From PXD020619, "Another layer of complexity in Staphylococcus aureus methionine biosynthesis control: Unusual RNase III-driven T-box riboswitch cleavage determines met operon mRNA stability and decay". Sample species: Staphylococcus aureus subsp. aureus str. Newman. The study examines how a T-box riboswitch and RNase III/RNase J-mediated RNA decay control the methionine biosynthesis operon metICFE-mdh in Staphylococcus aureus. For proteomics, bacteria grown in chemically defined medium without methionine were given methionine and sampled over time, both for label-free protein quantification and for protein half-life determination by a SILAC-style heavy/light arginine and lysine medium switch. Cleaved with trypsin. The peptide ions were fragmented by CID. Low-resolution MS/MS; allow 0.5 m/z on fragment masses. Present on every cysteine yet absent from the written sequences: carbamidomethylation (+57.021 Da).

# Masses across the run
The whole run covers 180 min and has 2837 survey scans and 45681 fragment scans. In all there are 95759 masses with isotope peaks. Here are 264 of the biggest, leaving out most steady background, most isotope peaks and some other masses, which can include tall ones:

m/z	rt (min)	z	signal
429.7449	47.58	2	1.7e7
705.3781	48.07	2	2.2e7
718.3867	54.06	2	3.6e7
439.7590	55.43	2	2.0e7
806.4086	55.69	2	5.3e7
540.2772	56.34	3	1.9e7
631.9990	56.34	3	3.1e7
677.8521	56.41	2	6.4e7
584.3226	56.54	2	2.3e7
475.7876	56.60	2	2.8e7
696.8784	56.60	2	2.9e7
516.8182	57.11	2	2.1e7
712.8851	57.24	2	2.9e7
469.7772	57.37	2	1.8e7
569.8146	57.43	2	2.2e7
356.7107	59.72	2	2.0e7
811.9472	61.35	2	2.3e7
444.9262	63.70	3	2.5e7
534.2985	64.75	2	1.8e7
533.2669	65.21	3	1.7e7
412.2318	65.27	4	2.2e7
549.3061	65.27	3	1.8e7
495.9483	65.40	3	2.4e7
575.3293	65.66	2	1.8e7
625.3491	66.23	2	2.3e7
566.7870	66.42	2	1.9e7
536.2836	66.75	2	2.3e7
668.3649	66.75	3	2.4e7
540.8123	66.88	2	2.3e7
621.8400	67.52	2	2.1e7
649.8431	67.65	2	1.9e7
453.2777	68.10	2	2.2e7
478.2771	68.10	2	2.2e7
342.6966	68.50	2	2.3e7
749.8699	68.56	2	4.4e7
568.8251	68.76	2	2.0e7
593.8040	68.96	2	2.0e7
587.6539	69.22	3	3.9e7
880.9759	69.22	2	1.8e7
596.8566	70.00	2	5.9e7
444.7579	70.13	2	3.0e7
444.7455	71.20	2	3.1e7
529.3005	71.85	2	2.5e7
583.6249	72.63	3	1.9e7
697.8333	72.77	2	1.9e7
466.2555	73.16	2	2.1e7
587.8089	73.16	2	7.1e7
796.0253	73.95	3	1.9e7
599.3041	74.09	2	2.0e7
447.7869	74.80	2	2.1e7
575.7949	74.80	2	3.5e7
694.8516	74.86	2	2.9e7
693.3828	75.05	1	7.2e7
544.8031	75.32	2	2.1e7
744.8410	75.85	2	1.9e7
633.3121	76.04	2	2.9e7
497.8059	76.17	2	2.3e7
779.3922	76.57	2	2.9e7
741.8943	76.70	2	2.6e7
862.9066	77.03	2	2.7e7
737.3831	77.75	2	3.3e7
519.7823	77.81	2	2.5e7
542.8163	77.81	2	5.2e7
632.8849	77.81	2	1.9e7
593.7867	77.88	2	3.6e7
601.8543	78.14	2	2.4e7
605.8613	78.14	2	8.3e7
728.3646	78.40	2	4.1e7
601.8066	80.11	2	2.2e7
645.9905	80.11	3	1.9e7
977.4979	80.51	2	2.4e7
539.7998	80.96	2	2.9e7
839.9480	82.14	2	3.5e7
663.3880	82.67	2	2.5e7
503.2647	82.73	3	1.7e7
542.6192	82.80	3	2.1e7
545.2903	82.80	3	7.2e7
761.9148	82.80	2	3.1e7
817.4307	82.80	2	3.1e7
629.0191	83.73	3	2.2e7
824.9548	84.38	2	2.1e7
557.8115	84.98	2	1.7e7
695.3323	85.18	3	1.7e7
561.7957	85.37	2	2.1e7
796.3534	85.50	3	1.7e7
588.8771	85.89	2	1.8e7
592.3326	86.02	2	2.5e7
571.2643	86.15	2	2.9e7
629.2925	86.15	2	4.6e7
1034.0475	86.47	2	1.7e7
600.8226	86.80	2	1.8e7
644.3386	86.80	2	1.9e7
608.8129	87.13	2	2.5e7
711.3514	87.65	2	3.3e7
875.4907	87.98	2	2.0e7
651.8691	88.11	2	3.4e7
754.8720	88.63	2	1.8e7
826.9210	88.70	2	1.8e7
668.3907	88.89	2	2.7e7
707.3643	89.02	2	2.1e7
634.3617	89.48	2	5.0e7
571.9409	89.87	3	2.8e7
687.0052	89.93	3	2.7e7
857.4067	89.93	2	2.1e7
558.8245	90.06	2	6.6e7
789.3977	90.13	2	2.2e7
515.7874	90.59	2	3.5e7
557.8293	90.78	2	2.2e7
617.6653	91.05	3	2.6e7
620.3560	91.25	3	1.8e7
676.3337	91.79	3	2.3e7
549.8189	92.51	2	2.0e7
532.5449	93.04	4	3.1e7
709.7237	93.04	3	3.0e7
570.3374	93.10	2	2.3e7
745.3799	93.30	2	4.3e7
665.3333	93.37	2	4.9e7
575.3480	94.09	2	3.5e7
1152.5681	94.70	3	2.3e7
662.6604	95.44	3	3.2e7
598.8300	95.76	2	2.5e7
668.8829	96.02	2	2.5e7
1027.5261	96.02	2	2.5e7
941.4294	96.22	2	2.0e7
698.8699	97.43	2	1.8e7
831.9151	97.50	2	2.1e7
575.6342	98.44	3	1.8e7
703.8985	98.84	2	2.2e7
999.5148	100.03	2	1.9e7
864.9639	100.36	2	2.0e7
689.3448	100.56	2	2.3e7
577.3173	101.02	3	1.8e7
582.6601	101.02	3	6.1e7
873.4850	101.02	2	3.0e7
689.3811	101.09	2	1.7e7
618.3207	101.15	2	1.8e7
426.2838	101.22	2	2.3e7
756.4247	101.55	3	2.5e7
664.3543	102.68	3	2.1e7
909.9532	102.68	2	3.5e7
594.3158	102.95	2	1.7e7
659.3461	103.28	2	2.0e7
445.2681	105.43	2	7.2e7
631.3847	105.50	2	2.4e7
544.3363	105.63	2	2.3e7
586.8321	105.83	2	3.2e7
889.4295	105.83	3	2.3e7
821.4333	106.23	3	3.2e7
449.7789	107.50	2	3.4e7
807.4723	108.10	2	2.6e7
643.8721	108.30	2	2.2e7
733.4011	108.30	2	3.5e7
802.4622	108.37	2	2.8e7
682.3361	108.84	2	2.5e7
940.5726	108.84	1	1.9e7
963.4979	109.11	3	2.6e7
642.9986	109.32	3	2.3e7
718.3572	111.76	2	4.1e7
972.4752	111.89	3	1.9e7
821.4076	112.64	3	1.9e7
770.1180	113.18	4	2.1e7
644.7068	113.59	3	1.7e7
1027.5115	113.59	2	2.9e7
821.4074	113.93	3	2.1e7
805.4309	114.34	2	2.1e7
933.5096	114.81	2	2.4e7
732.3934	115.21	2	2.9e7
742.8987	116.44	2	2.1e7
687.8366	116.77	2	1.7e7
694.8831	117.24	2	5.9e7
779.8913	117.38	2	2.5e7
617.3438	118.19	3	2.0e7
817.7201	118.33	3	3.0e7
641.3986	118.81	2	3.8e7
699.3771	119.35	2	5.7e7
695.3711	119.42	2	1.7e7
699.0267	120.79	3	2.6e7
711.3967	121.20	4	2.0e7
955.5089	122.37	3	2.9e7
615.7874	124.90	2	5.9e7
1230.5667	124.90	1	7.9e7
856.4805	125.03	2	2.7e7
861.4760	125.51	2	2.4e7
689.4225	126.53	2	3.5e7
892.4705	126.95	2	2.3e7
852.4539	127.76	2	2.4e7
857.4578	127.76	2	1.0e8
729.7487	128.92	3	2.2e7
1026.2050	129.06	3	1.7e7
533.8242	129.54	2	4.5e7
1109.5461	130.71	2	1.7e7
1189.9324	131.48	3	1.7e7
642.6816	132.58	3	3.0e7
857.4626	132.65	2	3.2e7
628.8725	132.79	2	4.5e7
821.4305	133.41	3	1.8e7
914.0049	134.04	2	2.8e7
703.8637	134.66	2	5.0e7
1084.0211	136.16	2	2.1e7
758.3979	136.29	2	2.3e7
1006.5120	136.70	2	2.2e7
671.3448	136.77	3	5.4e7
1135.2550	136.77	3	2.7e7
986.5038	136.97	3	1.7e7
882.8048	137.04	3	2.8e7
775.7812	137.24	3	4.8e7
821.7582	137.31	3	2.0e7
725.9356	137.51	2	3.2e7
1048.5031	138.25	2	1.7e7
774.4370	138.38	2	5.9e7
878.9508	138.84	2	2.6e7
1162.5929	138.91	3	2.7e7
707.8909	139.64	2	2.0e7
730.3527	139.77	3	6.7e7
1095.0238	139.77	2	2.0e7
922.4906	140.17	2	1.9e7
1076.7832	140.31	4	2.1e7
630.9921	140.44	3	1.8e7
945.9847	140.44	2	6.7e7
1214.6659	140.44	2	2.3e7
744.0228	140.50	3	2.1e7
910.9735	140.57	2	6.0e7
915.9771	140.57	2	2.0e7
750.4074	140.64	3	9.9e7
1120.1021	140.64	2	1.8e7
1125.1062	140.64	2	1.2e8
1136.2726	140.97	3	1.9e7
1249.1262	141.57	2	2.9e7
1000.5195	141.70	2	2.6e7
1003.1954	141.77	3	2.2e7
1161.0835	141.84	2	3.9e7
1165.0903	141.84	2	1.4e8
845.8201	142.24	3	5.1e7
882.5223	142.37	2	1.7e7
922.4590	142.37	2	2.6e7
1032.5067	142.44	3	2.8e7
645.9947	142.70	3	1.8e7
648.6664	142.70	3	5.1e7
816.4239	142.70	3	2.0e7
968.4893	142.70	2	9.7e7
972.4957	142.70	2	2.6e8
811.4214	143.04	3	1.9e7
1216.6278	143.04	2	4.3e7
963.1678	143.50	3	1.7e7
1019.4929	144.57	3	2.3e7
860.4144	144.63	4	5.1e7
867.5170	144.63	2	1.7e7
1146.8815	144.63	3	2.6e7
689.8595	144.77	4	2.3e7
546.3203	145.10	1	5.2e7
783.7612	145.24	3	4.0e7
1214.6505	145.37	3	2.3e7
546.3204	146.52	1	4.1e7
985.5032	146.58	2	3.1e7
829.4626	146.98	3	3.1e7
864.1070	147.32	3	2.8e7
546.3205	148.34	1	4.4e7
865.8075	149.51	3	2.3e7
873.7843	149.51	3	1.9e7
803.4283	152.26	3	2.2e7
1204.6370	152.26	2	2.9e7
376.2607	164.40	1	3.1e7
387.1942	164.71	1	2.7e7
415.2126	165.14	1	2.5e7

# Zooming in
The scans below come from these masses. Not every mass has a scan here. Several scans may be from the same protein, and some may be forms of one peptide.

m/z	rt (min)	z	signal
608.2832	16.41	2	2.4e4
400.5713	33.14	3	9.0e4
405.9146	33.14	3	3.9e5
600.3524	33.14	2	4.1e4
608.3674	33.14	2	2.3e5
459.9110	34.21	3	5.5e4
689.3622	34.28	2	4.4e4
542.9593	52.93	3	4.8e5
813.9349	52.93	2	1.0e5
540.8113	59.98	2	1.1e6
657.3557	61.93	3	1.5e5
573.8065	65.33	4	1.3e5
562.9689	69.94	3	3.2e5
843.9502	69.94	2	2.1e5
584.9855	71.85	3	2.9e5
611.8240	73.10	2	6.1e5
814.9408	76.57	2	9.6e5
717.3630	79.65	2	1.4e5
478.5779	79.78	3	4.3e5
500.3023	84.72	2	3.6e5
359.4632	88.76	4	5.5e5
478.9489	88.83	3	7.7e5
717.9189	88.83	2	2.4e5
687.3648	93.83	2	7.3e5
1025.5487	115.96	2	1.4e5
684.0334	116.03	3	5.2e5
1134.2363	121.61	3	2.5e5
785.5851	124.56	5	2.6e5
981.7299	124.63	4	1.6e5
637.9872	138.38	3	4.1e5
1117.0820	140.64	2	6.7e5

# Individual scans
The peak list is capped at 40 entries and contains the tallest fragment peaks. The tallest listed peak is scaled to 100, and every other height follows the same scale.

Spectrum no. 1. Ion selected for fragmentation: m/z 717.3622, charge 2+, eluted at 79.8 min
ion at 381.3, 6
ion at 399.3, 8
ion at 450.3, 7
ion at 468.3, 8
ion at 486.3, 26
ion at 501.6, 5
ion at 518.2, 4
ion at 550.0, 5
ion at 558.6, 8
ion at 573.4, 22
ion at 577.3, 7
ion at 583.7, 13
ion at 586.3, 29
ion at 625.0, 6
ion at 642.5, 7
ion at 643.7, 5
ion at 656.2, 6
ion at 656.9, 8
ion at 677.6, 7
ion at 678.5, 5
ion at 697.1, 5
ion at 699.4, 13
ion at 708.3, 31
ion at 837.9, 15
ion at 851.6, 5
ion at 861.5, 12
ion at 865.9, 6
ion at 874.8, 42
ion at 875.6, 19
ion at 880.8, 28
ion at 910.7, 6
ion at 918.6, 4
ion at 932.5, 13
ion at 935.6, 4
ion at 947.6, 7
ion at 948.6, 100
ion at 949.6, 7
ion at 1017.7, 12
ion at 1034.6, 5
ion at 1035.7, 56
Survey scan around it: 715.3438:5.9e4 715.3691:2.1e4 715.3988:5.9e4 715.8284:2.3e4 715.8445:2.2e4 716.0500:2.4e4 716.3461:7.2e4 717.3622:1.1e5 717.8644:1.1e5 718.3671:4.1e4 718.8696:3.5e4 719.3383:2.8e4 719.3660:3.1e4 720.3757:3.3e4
Potential peptides:
#1 FDK[+8.0142]SPYDGFAIR[+10.0083]	99%
Source protein: Molybdopterin molybdenumtransferase (moeA, P65407)
Peak labels:
ion	m/z
y5	573.4
y7	851.6
y8	948.6
y9	1035.7
y10(2+)	586.3
b3	399.3
b4	486.3
b7	861.5
b8	918.6
b3-18	381.3
b4-18	468.3
precursor-18(2+)	708.3
y8 13C	949.6

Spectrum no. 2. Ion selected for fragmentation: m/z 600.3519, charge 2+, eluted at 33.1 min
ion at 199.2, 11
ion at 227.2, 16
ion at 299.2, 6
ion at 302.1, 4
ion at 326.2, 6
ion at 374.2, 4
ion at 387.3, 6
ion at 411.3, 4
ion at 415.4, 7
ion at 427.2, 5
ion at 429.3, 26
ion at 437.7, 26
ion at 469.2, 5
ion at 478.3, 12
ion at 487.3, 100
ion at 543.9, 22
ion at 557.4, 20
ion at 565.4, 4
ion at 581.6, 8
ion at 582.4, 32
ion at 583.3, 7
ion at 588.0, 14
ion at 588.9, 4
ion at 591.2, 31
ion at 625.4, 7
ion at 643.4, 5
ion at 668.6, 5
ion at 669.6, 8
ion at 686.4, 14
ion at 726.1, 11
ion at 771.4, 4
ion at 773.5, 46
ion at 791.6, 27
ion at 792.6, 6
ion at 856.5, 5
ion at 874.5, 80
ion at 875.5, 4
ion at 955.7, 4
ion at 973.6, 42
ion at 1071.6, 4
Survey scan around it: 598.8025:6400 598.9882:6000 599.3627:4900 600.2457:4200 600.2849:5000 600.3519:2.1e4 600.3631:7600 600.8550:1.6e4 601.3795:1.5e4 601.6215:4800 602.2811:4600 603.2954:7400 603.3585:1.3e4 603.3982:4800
Potential peptides:
#1 LLVTSEKPGAGK	99%
Source protein: non-specific protein-tyrosine kinase (capB, A0A0H3K5M2)
Peak labels:
ion	m/z
y5	429.3
y6	557.4
y7	686.4
y8	773.5
y8(2+)	387.3
y9	874.5
y9(2+)	437.7
y10	973.6
y10(2+)	487.3
y11(2+)	543.9
b2	227.2
b3	326.2
b4	427.2
b6	643.4
b7	771.4
y5-18	411.3
y9-18	856.5
y10-18	955.7
y10-18(2+)	478.3
b6-18	625.4
a2	199.2
precursor-18(2+)	591.2
y9 13C	875.5

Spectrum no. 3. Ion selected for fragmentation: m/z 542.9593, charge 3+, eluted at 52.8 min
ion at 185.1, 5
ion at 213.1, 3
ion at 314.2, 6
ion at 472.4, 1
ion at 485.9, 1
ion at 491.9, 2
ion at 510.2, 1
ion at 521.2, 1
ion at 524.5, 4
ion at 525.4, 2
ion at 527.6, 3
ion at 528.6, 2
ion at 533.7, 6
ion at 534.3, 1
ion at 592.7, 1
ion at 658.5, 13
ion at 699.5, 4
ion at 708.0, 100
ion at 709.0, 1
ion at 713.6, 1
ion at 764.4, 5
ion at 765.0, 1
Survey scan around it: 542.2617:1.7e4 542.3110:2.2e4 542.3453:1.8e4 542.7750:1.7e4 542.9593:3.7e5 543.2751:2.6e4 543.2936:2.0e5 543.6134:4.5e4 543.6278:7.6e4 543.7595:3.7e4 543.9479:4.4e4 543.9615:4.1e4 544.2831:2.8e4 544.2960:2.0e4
Potential peptides:
#1 VIVNQYHQVPTYR[+10.0083]	90%
Source protein: Type II NADH:quinone oxidoreductase (NWMN_0809, A0A0H3K7R5)
Peak labels:
ion	m/z
y10(2+)	658.5
y11(2+)	708.0
y12(2+)	764.4
b2	213.1

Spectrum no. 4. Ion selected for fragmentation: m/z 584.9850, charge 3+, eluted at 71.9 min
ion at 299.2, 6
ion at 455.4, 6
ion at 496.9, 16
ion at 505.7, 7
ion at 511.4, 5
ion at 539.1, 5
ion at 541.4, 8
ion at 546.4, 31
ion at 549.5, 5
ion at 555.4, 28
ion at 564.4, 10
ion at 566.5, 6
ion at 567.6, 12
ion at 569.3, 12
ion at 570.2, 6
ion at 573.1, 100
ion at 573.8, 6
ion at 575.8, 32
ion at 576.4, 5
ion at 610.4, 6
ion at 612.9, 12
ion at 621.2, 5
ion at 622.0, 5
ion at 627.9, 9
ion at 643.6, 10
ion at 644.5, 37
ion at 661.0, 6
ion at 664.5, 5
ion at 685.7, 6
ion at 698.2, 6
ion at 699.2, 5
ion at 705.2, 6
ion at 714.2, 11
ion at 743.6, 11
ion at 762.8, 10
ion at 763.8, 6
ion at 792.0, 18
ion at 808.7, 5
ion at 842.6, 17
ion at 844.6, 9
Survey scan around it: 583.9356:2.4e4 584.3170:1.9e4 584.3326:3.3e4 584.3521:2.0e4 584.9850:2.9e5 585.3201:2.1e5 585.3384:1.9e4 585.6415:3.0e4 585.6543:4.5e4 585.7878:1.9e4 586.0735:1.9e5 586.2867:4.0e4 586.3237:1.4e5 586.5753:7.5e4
Potential peptides:
#1 VAMR[+10.0083]PGSVTTVAFVDGK[+8.0142]	99%
Source protein: a variant or close relative of Molybdopterin molybdenumtransferase (moeA, P65407)
Peak labels:
ion	m/z
y5	573.1
y6	644.5
y7	743.6
y8	844.6
y11(2+)	566.5
y13(2+)	643.6
y15(2+)	792.0
b8	808.7
b9(2+)	455.4
b13(2+)	664.5
b14(2+)	714.2
b10-18(2+)	496.9
b15-18(2+)	762.8
b11-18(2+) or y16-18(3+)	546.4
b11(2+) or y5-18	555.4

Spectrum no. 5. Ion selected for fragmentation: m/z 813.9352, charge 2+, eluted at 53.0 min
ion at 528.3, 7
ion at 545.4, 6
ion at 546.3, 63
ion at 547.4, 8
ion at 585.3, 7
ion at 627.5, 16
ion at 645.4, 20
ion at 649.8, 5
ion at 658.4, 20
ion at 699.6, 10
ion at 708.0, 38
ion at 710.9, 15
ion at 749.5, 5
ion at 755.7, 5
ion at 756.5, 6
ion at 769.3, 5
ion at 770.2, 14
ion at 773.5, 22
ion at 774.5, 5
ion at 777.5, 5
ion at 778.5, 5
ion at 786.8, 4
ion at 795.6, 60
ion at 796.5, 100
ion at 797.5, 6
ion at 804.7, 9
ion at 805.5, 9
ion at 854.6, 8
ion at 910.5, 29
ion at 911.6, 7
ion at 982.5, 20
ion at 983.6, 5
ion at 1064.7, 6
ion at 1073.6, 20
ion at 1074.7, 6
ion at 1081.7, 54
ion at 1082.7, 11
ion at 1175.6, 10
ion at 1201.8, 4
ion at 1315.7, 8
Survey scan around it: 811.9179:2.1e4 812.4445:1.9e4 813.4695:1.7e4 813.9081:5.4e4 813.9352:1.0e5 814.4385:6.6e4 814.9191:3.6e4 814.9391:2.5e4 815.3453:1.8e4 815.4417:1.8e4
Potential peptides:
#1 VIVNQYHQVPTYR[+10.0083]	99%
Source protein: Type II NADH:quinone oxidoreductase (NWMN_0809, A0A0H3K7R5)
Peak labels:
ion	m/z
y4	546.3
y5	645.4
y6	773.5
y7	910.5
y8	1073.6
y9	1201.8
y10	1315.7
y10(2+)	658.4
y11(2+)	708.0
b7	854.6
b8	982.5
b9	1081.7
y5-18	627.5
y6-17	756.5
b9-17	1064.7
y4 13C	547.4
y6 13C	774.5
y7 13C	911.6
b8 13C	983.6
y8 13C	1074.7
b9 13C	1082.7

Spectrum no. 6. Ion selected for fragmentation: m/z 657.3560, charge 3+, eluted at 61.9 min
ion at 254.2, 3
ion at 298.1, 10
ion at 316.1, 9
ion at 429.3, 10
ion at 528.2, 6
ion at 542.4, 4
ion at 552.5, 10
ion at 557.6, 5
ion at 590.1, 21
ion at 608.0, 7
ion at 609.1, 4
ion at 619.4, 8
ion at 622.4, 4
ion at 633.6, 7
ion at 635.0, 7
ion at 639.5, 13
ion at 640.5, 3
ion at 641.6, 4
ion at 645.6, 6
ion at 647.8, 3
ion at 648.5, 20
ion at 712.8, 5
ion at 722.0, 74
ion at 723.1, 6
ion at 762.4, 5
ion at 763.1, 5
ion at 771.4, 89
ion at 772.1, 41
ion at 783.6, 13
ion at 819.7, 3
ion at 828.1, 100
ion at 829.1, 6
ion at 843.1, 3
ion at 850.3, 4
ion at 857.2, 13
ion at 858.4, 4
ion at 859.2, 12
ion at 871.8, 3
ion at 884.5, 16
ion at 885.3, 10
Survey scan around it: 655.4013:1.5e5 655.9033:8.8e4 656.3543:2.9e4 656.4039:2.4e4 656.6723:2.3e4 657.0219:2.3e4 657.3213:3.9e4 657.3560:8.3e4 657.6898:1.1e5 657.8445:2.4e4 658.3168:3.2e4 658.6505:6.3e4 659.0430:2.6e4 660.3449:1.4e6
Potential peptides:
#1 DSLLVIDSEK[+8.0142]NDK[+8.0142]NEVK[+8.0142]	99%
Source protein: non-specific protein-tyrosine kinase (capB, A0A0H3K5M2)
Peak labels:
ion	m/z
y2	254.2
y10(2+)	608.0
y12(2+)	722.0
y13(2+)	771.4
y14(2+)	828.1
y14(3+)	552.5
y15(2+)	884.5
y15(3+)	590.1
y16(3+)	619.4
b3	316.1
b4	429.3
b5	528.2
b15(2+)	859.2
b3-18	298.1

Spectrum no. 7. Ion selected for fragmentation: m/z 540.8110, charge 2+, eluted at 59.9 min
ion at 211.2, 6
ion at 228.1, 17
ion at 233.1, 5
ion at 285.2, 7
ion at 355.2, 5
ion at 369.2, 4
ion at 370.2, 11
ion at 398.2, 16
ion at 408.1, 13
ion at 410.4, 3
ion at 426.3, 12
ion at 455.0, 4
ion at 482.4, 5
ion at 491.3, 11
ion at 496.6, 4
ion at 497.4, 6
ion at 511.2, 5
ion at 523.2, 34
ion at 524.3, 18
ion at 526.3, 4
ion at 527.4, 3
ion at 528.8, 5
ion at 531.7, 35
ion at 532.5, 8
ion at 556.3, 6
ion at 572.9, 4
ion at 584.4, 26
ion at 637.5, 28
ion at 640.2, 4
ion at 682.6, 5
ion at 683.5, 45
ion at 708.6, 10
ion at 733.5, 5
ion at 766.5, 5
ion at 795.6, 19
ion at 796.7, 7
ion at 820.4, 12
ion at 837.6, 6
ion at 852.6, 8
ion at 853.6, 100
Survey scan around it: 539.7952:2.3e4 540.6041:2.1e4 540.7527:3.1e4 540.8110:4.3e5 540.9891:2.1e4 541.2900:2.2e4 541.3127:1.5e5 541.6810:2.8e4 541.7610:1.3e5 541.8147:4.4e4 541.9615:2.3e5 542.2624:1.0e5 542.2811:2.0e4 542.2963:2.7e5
Potential peptides:
#1 VQGIVGSLGDK[+8.0142]	99%
Source protein: Type II NADH:quinone oxidoreductase (NWMN_0809, A0A0H3K7R5)
Peak labels:
ion	m/z
y6	584.4
y7	683.5
y9	853.6
y10(2+)	491.3
b2	228.1
b3	285.2
b4	398.2
b5	497.4
b2-17	211.2
a4	370.2
precursor-18(2+)	531.7

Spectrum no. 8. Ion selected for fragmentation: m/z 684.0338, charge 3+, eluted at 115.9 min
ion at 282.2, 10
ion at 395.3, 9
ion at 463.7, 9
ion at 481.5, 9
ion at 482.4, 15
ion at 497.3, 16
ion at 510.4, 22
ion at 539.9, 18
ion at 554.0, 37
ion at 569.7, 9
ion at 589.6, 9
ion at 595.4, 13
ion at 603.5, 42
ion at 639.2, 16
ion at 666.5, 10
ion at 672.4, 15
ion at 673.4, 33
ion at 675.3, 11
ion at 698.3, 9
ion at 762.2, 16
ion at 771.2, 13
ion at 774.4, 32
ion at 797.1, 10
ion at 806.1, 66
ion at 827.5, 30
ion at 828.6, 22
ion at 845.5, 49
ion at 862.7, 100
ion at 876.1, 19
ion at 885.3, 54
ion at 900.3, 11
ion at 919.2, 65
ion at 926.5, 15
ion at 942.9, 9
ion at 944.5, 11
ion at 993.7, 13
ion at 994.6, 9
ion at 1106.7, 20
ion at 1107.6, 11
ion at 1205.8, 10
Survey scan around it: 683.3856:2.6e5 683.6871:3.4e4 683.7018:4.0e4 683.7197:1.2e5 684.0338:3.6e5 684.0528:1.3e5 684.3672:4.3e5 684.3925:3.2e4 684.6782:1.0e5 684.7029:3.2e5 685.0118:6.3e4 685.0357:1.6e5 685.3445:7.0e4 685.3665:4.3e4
Potential peptides:
#1 SLNHILAEDIVATYDIPR[+10.0083]	90%
Source protein: Molybdopterin molybdenumtransferase (moeA, P65407)
Peak labels:
ion	m/z
y2	282.2
y3	395.3
y4	510.4
y5	673.4
y6	774.4
y7	845.5
y8	944.5
b9	993.7
b9(2+)	497.3
b10	1106.7
b10(2+)	554.0
b11	1205.8
b11(2+)	603.5
b12(2+)	639.2
b14(2+)	771.2
b16(2+)	885.3
y7-18	827.5
y8-18	926.5
b14-18(2+)	762.2
b16-18(2+)	876.1
b9 13C	994.6
b10 13C	1107.6

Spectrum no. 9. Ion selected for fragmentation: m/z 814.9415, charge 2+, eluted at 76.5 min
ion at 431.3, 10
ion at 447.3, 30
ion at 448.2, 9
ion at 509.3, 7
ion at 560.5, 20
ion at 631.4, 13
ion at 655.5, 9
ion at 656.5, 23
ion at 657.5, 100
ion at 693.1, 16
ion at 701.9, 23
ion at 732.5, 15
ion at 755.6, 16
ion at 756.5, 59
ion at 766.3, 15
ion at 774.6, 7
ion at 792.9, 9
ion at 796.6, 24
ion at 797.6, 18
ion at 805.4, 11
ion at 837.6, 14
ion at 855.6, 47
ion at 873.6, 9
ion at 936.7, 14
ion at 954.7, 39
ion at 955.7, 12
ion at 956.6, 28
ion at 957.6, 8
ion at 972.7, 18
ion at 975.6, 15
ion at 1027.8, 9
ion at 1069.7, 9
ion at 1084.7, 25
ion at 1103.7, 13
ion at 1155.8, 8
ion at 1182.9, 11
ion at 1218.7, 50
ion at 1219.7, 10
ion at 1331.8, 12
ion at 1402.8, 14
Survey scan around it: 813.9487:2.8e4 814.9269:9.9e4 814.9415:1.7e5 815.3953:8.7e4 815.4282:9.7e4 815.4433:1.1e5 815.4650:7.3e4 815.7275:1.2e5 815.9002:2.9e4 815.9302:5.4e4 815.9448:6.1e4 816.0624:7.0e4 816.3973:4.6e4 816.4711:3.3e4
Potential peptides:
#1 ATLTSAGATVVPSGFNK[+8.0142]	99%
Source protein: Molybdopterin molybdenumtransferase (moeA, P65407)
Peak labels:
ion	m/z
y5	560.5
y6	657.5
y7	756.5
y8	855.6
y9	956.6
y10	1027.8
y11	1084.7
y12	1155.8
b9	774.6
b10	873.6
b11	972.7
b12	1069.7
y8-18	837.6
b8-18	655.5
b11-18	954.7
b11-18 13C	955.7
y9 13C	957.6

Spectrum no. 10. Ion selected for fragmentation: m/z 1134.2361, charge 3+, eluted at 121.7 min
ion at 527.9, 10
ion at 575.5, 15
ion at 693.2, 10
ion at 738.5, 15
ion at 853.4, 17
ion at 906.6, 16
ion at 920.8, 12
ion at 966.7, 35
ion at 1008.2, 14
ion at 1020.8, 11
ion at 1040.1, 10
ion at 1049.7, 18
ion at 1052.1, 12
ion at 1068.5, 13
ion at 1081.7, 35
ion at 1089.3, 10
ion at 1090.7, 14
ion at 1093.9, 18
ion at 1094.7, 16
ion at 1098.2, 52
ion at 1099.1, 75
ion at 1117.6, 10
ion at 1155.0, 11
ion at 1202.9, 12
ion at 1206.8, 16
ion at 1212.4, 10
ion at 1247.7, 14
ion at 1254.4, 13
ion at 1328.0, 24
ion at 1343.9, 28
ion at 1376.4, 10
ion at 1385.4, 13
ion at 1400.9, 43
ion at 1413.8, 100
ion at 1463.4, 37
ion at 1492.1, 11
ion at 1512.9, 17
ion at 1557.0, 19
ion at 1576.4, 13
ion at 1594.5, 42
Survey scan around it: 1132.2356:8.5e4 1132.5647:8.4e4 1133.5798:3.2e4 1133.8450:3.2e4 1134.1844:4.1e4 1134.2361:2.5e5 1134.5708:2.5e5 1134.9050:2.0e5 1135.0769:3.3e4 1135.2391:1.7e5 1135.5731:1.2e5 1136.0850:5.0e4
Potential peptides:
#1 NVYVVGDCADLPHAPSAQLAEVQGDQIADVLK[+8.0142]	90%
Source protein: Type II NADH:quinone oxidoreductase (NWMN_0809, A0A0H3K7R5)
Peak labels:
ion	m/z
y9	966.7
y10	1094.7
y20(2+)	1049.7
y21(2+)	1098.2
y22(2+)	1155.0
y23(2+)	1212.4
y24(2+)	1247.7
y25(2+)	1328.0
y26(2+)	1385.4
y27(2+)	1413.8
y28(2+)	1463.4
y29(2+)	1512.9
y30(2+)	1594.5
b5	575.5
b11	1206.8
b20(2+)	1040.1
y21-18(2+)	1089.3
y26-18(2+)	1376.4

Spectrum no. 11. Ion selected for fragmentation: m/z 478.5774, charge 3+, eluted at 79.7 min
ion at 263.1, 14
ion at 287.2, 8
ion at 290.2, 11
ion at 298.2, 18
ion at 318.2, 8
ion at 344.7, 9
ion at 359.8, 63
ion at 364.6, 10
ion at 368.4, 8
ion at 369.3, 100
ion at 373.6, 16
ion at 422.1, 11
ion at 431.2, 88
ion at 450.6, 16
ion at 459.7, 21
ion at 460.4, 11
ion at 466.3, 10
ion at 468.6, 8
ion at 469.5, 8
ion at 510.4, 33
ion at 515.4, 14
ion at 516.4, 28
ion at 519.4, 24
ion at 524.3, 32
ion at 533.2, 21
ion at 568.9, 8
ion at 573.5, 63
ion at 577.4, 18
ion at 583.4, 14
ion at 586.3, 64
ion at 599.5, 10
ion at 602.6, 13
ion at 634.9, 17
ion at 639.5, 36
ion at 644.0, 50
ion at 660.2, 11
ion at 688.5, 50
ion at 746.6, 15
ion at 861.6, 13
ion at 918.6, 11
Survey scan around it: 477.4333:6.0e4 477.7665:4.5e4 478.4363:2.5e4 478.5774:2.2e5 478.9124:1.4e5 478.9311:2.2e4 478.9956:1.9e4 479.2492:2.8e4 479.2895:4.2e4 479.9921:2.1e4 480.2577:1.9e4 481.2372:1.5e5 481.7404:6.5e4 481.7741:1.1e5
The same neutral mass as scan 1, at another charge and at about the same time. Recurring here: that scan's b7, b8, y5 and y10(2+).
Potential peptides:
#1 FDK[+8.0142]SPYDGFAIR[+10.0083]	99%
Source protein: Molybdopterin molybdenumtransferase (moeA, P65407)
Peak labels:
ion	m/z
y2	298.2
y3	369.3
y4	516.4
y5	573.5
y5(2+)	287.2
y6	688.5
y6(2+)	344.7
y10(2+)	586.3
y11(2+)	644.0
b2	263.1
b5	583.4
b6	746.6
b6(2+)	373.6
b7	861.6
b7(2+)	431.2
b8	918.6
b8(2+)	459.7
b9(2+)	533.2
b10(2+)	568.9
y10-18(2+)	577.4
b9-18(2+)	524.3

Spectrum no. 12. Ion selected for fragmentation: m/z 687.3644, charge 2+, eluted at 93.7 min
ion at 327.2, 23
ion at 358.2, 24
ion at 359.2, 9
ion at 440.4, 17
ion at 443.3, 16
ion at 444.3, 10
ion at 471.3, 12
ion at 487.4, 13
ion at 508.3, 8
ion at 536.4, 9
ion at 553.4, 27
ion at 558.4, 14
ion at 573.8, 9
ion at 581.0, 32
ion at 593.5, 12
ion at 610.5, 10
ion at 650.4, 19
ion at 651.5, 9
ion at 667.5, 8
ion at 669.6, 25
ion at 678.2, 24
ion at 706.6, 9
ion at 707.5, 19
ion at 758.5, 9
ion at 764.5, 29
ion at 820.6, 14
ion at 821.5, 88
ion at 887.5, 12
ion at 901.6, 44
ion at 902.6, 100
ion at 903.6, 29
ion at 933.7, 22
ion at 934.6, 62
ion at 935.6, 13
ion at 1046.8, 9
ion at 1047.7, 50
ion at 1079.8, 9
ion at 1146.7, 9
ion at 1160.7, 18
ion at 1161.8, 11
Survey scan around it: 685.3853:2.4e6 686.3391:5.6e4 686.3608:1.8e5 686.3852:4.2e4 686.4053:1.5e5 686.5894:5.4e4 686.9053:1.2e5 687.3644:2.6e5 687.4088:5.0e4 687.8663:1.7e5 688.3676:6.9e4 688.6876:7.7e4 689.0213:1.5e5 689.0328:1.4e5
Potential peptides:
#1 NLVLLGGGYGNMR[+10.0083]	99%
Source protein: Type II NADH:quinone oxidoreductase (NWMN_0809, A0A0H3K7R5)
Peak labels:
ion	m/z
y4	487.4
y5	650.4
y7	764.5
y8	821.5
y9	934.6
y10	1047.7
y11	1146.7
b3	327.2
b4	440.4
b5	553.4
b6	610.5
b7	667.5
b9	887.5
b5-17	536.4
b6-17	593.5
b8-18	706.6
y6 or b8-17	707.5
y5 13C	651.5
y9 13C	935.6

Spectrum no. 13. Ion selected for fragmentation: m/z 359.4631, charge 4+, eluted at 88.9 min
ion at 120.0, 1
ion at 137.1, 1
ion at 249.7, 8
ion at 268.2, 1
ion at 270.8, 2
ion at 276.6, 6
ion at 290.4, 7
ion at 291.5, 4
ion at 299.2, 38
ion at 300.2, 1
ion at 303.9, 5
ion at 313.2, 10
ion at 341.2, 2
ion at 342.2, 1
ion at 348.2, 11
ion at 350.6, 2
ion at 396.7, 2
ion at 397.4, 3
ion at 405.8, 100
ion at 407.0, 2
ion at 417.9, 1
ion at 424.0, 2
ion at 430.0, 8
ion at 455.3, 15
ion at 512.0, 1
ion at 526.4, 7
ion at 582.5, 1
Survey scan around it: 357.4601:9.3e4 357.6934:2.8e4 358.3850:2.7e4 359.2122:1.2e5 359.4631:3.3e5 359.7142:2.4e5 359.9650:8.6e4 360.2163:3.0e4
Potential peptides:
#1 FK[+8.0142]ELVDLFNK[+8.0142]R[+10.0083]	99%
Source protein: non-specific protein-tyrosine kinase (capB, A0A0H3K5M2)
Peak labels:
ion	m/z
y5(2+)	348.2
y6(2+)	405.8
y7(2+)	455.3
y10(3+)	430.0
b4	526.4
b5(2+)	313.2
y6-18(2+)	396.7

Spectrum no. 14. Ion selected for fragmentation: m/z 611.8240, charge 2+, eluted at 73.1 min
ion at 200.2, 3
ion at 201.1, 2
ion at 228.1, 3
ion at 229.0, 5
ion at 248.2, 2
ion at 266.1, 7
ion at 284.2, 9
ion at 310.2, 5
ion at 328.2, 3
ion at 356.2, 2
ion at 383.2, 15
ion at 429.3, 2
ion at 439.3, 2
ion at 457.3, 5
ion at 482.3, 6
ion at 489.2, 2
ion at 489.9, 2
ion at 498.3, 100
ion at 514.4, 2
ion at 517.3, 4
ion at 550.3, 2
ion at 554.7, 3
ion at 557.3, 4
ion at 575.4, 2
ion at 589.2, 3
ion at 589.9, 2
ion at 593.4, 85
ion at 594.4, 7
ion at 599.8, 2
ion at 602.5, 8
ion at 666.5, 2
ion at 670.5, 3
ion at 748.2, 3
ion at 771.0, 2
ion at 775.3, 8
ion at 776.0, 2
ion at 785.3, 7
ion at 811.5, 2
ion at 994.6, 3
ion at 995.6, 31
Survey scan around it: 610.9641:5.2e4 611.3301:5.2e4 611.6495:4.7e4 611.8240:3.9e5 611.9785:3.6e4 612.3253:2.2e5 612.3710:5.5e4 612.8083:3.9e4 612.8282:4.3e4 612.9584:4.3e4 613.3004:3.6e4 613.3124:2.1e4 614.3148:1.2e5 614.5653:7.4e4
Potential peptides:
#1 NLPIDINSNGR[+10.0083]	99%
Source protein: Type II NADH:quinone oxidoreductase (NWMN_0809, A0A0H3K7R5)
Peak labels:
ion	m/z
y3	356.2
y5	557.3
y6	670.5
y7	785.3
y9	995.6
y9(2+)	498.3
b2	228.1
b6	666.5
a2	200.2
precursor-18(2+)	602.5

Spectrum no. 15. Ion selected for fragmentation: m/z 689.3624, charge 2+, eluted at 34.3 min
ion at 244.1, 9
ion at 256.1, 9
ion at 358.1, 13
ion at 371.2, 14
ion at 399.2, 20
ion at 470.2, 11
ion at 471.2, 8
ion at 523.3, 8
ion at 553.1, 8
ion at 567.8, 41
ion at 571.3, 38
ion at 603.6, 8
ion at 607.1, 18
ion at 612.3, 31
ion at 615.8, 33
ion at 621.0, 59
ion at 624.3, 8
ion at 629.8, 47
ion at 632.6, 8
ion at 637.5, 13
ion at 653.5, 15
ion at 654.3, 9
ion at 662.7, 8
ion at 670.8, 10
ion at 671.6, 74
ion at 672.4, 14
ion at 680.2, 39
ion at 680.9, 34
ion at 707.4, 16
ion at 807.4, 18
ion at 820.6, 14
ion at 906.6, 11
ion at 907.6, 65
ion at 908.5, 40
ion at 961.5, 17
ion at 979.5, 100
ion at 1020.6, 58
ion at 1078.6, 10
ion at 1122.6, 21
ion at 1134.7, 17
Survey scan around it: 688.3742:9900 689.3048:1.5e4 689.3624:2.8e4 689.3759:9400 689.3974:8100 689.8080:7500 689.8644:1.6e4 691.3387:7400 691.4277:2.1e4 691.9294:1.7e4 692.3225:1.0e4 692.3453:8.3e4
Potential peptides:
#1 NENISLK[+8.0142]GEETK[+8.0142]	99%
Source protein: Molybdopterin molybdenumtransferase (moeA, P65407)
Peak labels:
ion	m/z
y2	256.1
y5	571.3
y6	707.4
y7	820.6
y8	907.6
y9	1020.6
y10	1134.7
y10(2+)	567.8
y11(2+)	632.6
b2	244.1
b3	358.1
b7	807.4
b10	1122.6
b11(2+)	612.3
b6-18	653.5
b11-18(2+)	603.6
precursor-18(2+)	680.2
y8 13C	908.5

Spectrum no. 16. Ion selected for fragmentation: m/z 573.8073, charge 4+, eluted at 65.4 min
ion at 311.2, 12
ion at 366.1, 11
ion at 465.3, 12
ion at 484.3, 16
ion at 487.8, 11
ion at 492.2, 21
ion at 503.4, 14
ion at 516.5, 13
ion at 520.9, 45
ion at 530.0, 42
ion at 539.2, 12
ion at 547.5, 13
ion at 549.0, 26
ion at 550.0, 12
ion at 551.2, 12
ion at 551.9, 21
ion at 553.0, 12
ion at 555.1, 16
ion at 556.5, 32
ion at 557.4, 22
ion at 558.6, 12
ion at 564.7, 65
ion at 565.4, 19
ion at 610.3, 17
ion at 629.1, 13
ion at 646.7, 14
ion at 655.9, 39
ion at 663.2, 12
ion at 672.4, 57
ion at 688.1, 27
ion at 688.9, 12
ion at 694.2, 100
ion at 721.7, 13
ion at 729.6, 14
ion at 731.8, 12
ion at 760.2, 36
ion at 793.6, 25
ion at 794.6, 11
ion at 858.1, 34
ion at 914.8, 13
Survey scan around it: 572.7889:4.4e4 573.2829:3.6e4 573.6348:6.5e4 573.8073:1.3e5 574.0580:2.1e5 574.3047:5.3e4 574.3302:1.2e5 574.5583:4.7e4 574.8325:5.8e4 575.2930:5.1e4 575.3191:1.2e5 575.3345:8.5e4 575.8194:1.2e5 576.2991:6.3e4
Potential peptides:
#1 VIDHIGAGSVSDK[+8.0142]LVGDHEAVR[+10.0083]	99%
Source protein: Molybdopterin molybdenumtransferase (moeA, P65407)
Peak labels:
ion	m/z
y4	484.3
y9(2+)	503.4
y11(2+)	629.1
y12(2+)	672.4
y15(3+)	530.0
y17(2+)	858.1
y18(2+)	914.8
y18(3+)	610.3
y19(3+)	655.9
y20(3+)	694.2
b4	465.3

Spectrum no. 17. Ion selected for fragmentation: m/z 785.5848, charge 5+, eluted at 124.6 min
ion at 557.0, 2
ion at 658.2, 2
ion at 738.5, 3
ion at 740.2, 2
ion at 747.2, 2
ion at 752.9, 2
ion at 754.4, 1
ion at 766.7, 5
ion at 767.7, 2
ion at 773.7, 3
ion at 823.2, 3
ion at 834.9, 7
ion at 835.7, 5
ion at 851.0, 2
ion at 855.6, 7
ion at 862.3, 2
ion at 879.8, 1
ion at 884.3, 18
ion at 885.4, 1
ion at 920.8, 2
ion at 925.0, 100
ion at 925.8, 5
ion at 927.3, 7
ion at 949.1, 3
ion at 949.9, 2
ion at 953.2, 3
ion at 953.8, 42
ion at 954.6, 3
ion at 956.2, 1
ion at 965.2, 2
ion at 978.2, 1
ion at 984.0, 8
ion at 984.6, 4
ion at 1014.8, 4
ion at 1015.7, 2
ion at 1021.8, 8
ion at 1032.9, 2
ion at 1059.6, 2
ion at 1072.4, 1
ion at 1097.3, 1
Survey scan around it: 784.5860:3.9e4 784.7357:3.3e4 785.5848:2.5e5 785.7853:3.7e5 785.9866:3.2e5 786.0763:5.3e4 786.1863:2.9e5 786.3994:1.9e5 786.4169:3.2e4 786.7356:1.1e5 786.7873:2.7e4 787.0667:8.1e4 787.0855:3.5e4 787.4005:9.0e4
Potential peptides:
#1 IDYDELIIGLGCEDK[+8.0142]YHNVPGAEEYTHSIQTLSK[+8.0142]	70%
Source protein: Type II NADH:quinone oxidoreductase (NWMN_0809, A0A0H3K7R5), if the peptide is right
Peak labels:
ion	m/z
y15(2+)	834.9
y16(2+)	884.3
y26(3+)	984.0
b16(2+)	953.8

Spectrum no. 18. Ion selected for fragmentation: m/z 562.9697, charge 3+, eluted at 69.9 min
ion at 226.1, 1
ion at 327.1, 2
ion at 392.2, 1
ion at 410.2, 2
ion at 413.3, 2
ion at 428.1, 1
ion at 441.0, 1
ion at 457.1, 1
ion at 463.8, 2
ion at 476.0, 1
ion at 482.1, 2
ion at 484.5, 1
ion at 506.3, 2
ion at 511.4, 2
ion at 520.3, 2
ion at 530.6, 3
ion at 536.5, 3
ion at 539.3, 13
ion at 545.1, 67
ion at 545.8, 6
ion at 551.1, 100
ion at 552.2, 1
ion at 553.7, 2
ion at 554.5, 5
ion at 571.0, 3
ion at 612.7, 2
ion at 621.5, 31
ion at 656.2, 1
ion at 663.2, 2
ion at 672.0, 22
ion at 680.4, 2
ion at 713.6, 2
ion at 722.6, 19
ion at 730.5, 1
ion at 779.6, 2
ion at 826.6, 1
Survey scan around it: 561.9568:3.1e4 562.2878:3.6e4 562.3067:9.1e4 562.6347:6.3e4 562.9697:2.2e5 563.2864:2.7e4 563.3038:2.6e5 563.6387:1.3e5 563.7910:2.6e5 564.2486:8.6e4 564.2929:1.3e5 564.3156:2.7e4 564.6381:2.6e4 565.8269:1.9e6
Potential peptides:
#1 ENTTTTLFVYEK[+8.0142]PK[+8.0142]	99%
Source protein: non-specific protein-tyrosine kinase (capB, A0A0H3K5M2)
Peak labels:
ion	m/z
y9(2+)	571.0
y10(2+)	621.5
y11(2+)	672.0
y12(2+)	722.6
y12(3+)	482.1
y8-18(2+)	511.4

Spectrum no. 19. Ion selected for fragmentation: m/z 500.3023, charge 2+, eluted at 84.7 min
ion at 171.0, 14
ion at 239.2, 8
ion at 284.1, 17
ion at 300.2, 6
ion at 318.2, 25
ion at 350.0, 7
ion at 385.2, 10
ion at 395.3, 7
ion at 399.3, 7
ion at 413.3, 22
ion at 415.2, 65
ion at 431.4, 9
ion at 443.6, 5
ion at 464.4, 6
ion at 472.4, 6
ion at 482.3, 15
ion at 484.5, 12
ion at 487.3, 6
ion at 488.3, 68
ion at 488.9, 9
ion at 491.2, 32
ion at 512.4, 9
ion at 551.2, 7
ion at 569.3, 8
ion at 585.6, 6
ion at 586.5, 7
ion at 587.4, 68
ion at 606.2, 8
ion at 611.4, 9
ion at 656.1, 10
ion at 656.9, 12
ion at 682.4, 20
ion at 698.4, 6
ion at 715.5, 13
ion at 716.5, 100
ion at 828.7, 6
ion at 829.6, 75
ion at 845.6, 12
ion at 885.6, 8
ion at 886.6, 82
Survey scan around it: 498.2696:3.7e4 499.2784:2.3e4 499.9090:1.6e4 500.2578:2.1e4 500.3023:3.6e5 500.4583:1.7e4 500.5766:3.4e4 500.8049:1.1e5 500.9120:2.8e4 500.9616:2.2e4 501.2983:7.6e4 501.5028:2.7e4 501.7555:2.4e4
Potential peptides:
#1 LGLEVGIYK[+8.0142]	99%
Source protein: Molybdopterin molybdenumtransferase (moeA, P65407)
Peak labels:
ion	m/z
y2	318.2
y3	431.4
y4	488.3
y5	587.4
y6	716.5
y7	829.6
y7(2+)	415.2
y8	886.6
b2	171.0
b3	284.1
b5	512.4
b6	569.3
b7	682.4
b8	845.6
y2-18	300.2
y6-18	698.4
b4-18	395.3
b4 or y3-18	413.3
precursor-18(2+)	491.2

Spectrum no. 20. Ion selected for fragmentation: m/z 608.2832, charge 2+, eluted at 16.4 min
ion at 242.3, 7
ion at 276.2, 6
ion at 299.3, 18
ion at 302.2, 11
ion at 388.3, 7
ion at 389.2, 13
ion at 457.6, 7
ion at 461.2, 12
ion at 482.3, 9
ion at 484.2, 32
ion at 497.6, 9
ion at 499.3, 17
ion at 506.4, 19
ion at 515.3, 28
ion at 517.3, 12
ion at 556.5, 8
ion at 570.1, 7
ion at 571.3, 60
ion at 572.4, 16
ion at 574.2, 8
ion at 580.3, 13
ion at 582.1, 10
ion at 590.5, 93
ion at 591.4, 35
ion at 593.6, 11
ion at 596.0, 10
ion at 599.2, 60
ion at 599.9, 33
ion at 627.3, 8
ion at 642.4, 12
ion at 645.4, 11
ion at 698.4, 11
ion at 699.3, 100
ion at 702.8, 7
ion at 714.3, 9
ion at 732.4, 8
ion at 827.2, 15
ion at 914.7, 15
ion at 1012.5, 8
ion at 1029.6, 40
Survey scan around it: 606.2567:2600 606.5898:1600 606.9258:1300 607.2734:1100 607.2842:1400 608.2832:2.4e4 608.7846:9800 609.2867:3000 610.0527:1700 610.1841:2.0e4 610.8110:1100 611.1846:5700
Potential peptides:
#1 SVDSQGASGQNR[+10.0083]	99%
Source protein: Molybdopterin molybdenumtransferase (moeA, P65407)
Peak labels:
ion	m/z
y2	299.3
y4	484.2
y5	571.3
y6	642.4
y7	699.3
y9	914.7
y9(2+)	457.6
y10	1029.6
y10(2+)	515.3
b3	302.2
b4	389.2
b5	517.3
b6	574.2
b7	645.4
b8	732.4
y10-17	1012.5
b5-18	499.3
b7-18	627.3
b8-18	714.3
precursor-18(2+)	599.2
y5 13C	572.4

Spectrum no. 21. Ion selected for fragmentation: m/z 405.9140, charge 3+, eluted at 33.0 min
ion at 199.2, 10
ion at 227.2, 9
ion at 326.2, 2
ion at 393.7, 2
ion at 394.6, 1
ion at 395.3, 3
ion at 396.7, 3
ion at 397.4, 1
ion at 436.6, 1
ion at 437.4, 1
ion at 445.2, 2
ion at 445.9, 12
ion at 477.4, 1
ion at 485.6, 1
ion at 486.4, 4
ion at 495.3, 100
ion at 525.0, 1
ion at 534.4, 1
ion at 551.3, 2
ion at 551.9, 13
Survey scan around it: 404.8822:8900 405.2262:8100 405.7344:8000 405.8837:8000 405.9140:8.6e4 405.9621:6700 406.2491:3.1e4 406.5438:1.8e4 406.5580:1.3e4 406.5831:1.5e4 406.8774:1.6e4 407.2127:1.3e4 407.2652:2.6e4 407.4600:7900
Relative to scan 2, this peptide measures about 16.03 Da heavier. Shared peaks include that scan's b2. Shifted by that mass, divided by the ion's charge: that scan's y8(2+) to 395.3, y9(2+) to 445.9, y10(2+) to 495.3, y11(2+) to 551.9.
Potential peptides:
#1 LLVTSEK[+8.0142]PGAGK[+8.0142]	90%
Source protein: non-specific protein-tyrosine kinase (capB, A0A0H3K5M2)
Peak labels:
ion	m/z
y8(2+)	395.3
y9(2+)	445.9
y10(2+)	495.3
y11(2+)	551.9
b2	227.2
a2	199.2

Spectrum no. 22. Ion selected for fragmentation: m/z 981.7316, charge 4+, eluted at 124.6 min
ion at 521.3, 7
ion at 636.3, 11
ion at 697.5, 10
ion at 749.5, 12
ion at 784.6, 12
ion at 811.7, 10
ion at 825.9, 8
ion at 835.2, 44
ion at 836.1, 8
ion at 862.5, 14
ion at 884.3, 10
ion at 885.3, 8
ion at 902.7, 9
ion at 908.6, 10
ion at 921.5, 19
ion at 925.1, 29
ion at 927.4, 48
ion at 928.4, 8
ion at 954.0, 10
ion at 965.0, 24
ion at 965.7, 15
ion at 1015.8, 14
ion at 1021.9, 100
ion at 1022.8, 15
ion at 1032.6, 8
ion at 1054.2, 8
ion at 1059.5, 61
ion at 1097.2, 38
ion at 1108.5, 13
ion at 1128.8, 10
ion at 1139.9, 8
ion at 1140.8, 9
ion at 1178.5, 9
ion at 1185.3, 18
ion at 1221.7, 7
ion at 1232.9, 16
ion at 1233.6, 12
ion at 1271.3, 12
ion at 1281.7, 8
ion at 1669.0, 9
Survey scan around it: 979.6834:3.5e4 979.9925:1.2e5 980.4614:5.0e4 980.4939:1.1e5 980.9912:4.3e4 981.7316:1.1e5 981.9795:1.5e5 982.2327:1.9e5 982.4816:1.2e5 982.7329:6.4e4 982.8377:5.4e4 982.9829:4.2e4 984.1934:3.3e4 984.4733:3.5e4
Potential peptides:
#1 IDYDELIIGLGCEDK[+8.0142]YHNVPGAEEYTHSIQTLSK[+8.0142]	99%
Source protein: Type II NADH:quinone oxidoreductase (NWMN_0809, A0A0H3K7R5)
Peak labels:
ion	m/z
y6	697.5
y7	784.6
y8	921.5
y15	1669.0
y15(2+)	835.2
y22(2+)	1281.7
y24(3+)	927.4
y25(3+)	965.0
y28(3+)	1059.5
y29(3+)	1097.2
y31(3+)	1178.5
y33(3+)	1271.3
b5	636.3
b6	749.5
b7	862.5
b9	1032.6
b19(2+)	1128.8
y27(3+) or b17(2+)	1021.9
y32(3+) or b22-17(2+)	1232.9

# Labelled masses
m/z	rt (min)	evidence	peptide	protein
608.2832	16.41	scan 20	SVDSQGASGQNR[+10.0083]	moeA
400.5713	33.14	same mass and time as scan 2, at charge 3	LLVTSEKPGAGK	capB
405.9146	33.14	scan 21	LLVTSEK[+8.0142]PGAGK[+8.0142]	capB
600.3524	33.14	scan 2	LLVTSEKPGAGK	capB
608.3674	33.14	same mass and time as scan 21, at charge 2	LLVTSEK[+8.0142]PGAGK[+8.0142]	capB
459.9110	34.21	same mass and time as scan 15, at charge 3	NENISLK[+8.0142]GEETK[+8.0142]	moeA
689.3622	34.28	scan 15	NENISLK[+8.0142]GEETK[+8.0142]	moeA
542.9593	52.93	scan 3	VIVNQYHQVPTYR[+10.0083]	Type II NADH:quinone oxidoreductase (A0A0H3K7R5)
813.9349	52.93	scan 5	VIVNQYHQVPTYR[+10.0083]	Type II NADH:quinone oxidoreductase (A0A0H3K7R5)
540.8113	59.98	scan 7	VQGIVGSLGDK[+8.0142]	Type II NADH:quinone oxidoreductase (A0A0H3K7R5)
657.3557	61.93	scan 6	DSLLVIDSEK[+8.0142]NDK[+8.0142]NEVK[+8.0142]	capB
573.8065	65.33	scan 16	VIDHIGAGSVSDK[+8.0142]LVGDHEAVR[+10.0083]	moeA
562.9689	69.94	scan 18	ENTTTTLFVYEK[+8.0142]PK[+8.0142]	capB
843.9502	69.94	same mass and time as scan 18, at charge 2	ENTTTTLFVYEK[+8.0142]PK[+8.0142]	capB
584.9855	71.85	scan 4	VAMR[+10.0083]PGSVTTVAFVDGK[+8.0142]	a variant or close relative of moeA
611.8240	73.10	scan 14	NLPIDINSNGR[+10.0083]	Type II NADH:quinone oxidoreductase (A0A0H3K7R5)
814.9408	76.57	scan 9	ATLTSAGATVVPSGFNK[+8.0142]	moeA
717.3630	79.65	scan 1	FDK[+8.0142]SPYDGFAIR[+10.0083]	moeA
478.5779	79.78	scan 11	FDK[+8.0142]SPYDGFAIR[+10.0083]	moeA
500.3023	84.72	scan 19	LGLEVGIYK[+8.0142]	moeA
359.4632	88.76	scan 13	FK[+8.0142]ELVDLFNK[+8.0142]R[+10.0083]	capB
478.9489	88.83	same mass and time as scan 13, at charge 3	FK[+8.0142]ELVDLFNK[+8.0142]R[+10.0083]	capB
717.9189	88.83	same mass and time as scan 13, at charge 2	FK[+8.0142]ELVDLFNK[+8.0142]R[+10.0083]	capB
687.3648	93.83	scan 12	NLVLLGGGYGNMR[+10.0083]	Type II NADH:quinone oxidoreductase (A0A0H3K7R5)
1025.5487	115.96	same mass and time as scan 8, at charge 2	SLNHILAEDIVATYDIPR[+10.0083]	moeA
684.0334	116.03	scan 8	SLNHILAEDIVATYDIPR[+10.0083]	moeA
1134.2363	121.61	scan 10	NVYVVGDCADLPHAPSAQLAEVQGDQIADVLK[+8.0142]	Type II NADH:quinone oxidoreductase (A0A0H3K7R5)
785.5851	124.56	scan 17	IDYDELIIGLGCEDK[+8.0142]YHNVPGAEEYTHSIQTLSK[+8.0142] (uncertain)	Type II NADH:quinone oxidoreductase (A0A0H3K7R5), if the peptide is right
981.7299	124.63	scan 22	IDYDELIIGLGCEDK[+8.0142]YHNVPGAEEYTHSIQTLSK[+8.0142]	Type II NADH:quinone oxidoreductase (A0A0H3K7R5)
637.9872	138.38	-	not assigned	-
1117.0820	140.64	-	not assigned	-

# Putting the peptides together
- Scans 1, 4, 8, 9, 11, 15, 16, 19 and 20: 8 peptides of Molybdopterin molybdenumtransferase (moeA, P65407) or of its close relatives.
- Scans 2, 6, 13, 18 and 21: 4 peptides of non-specific protein-tyrosine kinase (capB, A0A0H3K5M2). These scans cover residues 8-21, 47-58, 143-153 and 179-195 of its 231 residues.
- Scans 3, 5, 7, 10, 12, 14 and 22: 6 peptides of Type II NADH:quinone oxidoreductase (NWMN_0809, A0A0H3K7R5). These scans cover residues 3-15, 93-126, 240-295 and 312-322 of its 354 residues. Scan 17 may belong here too.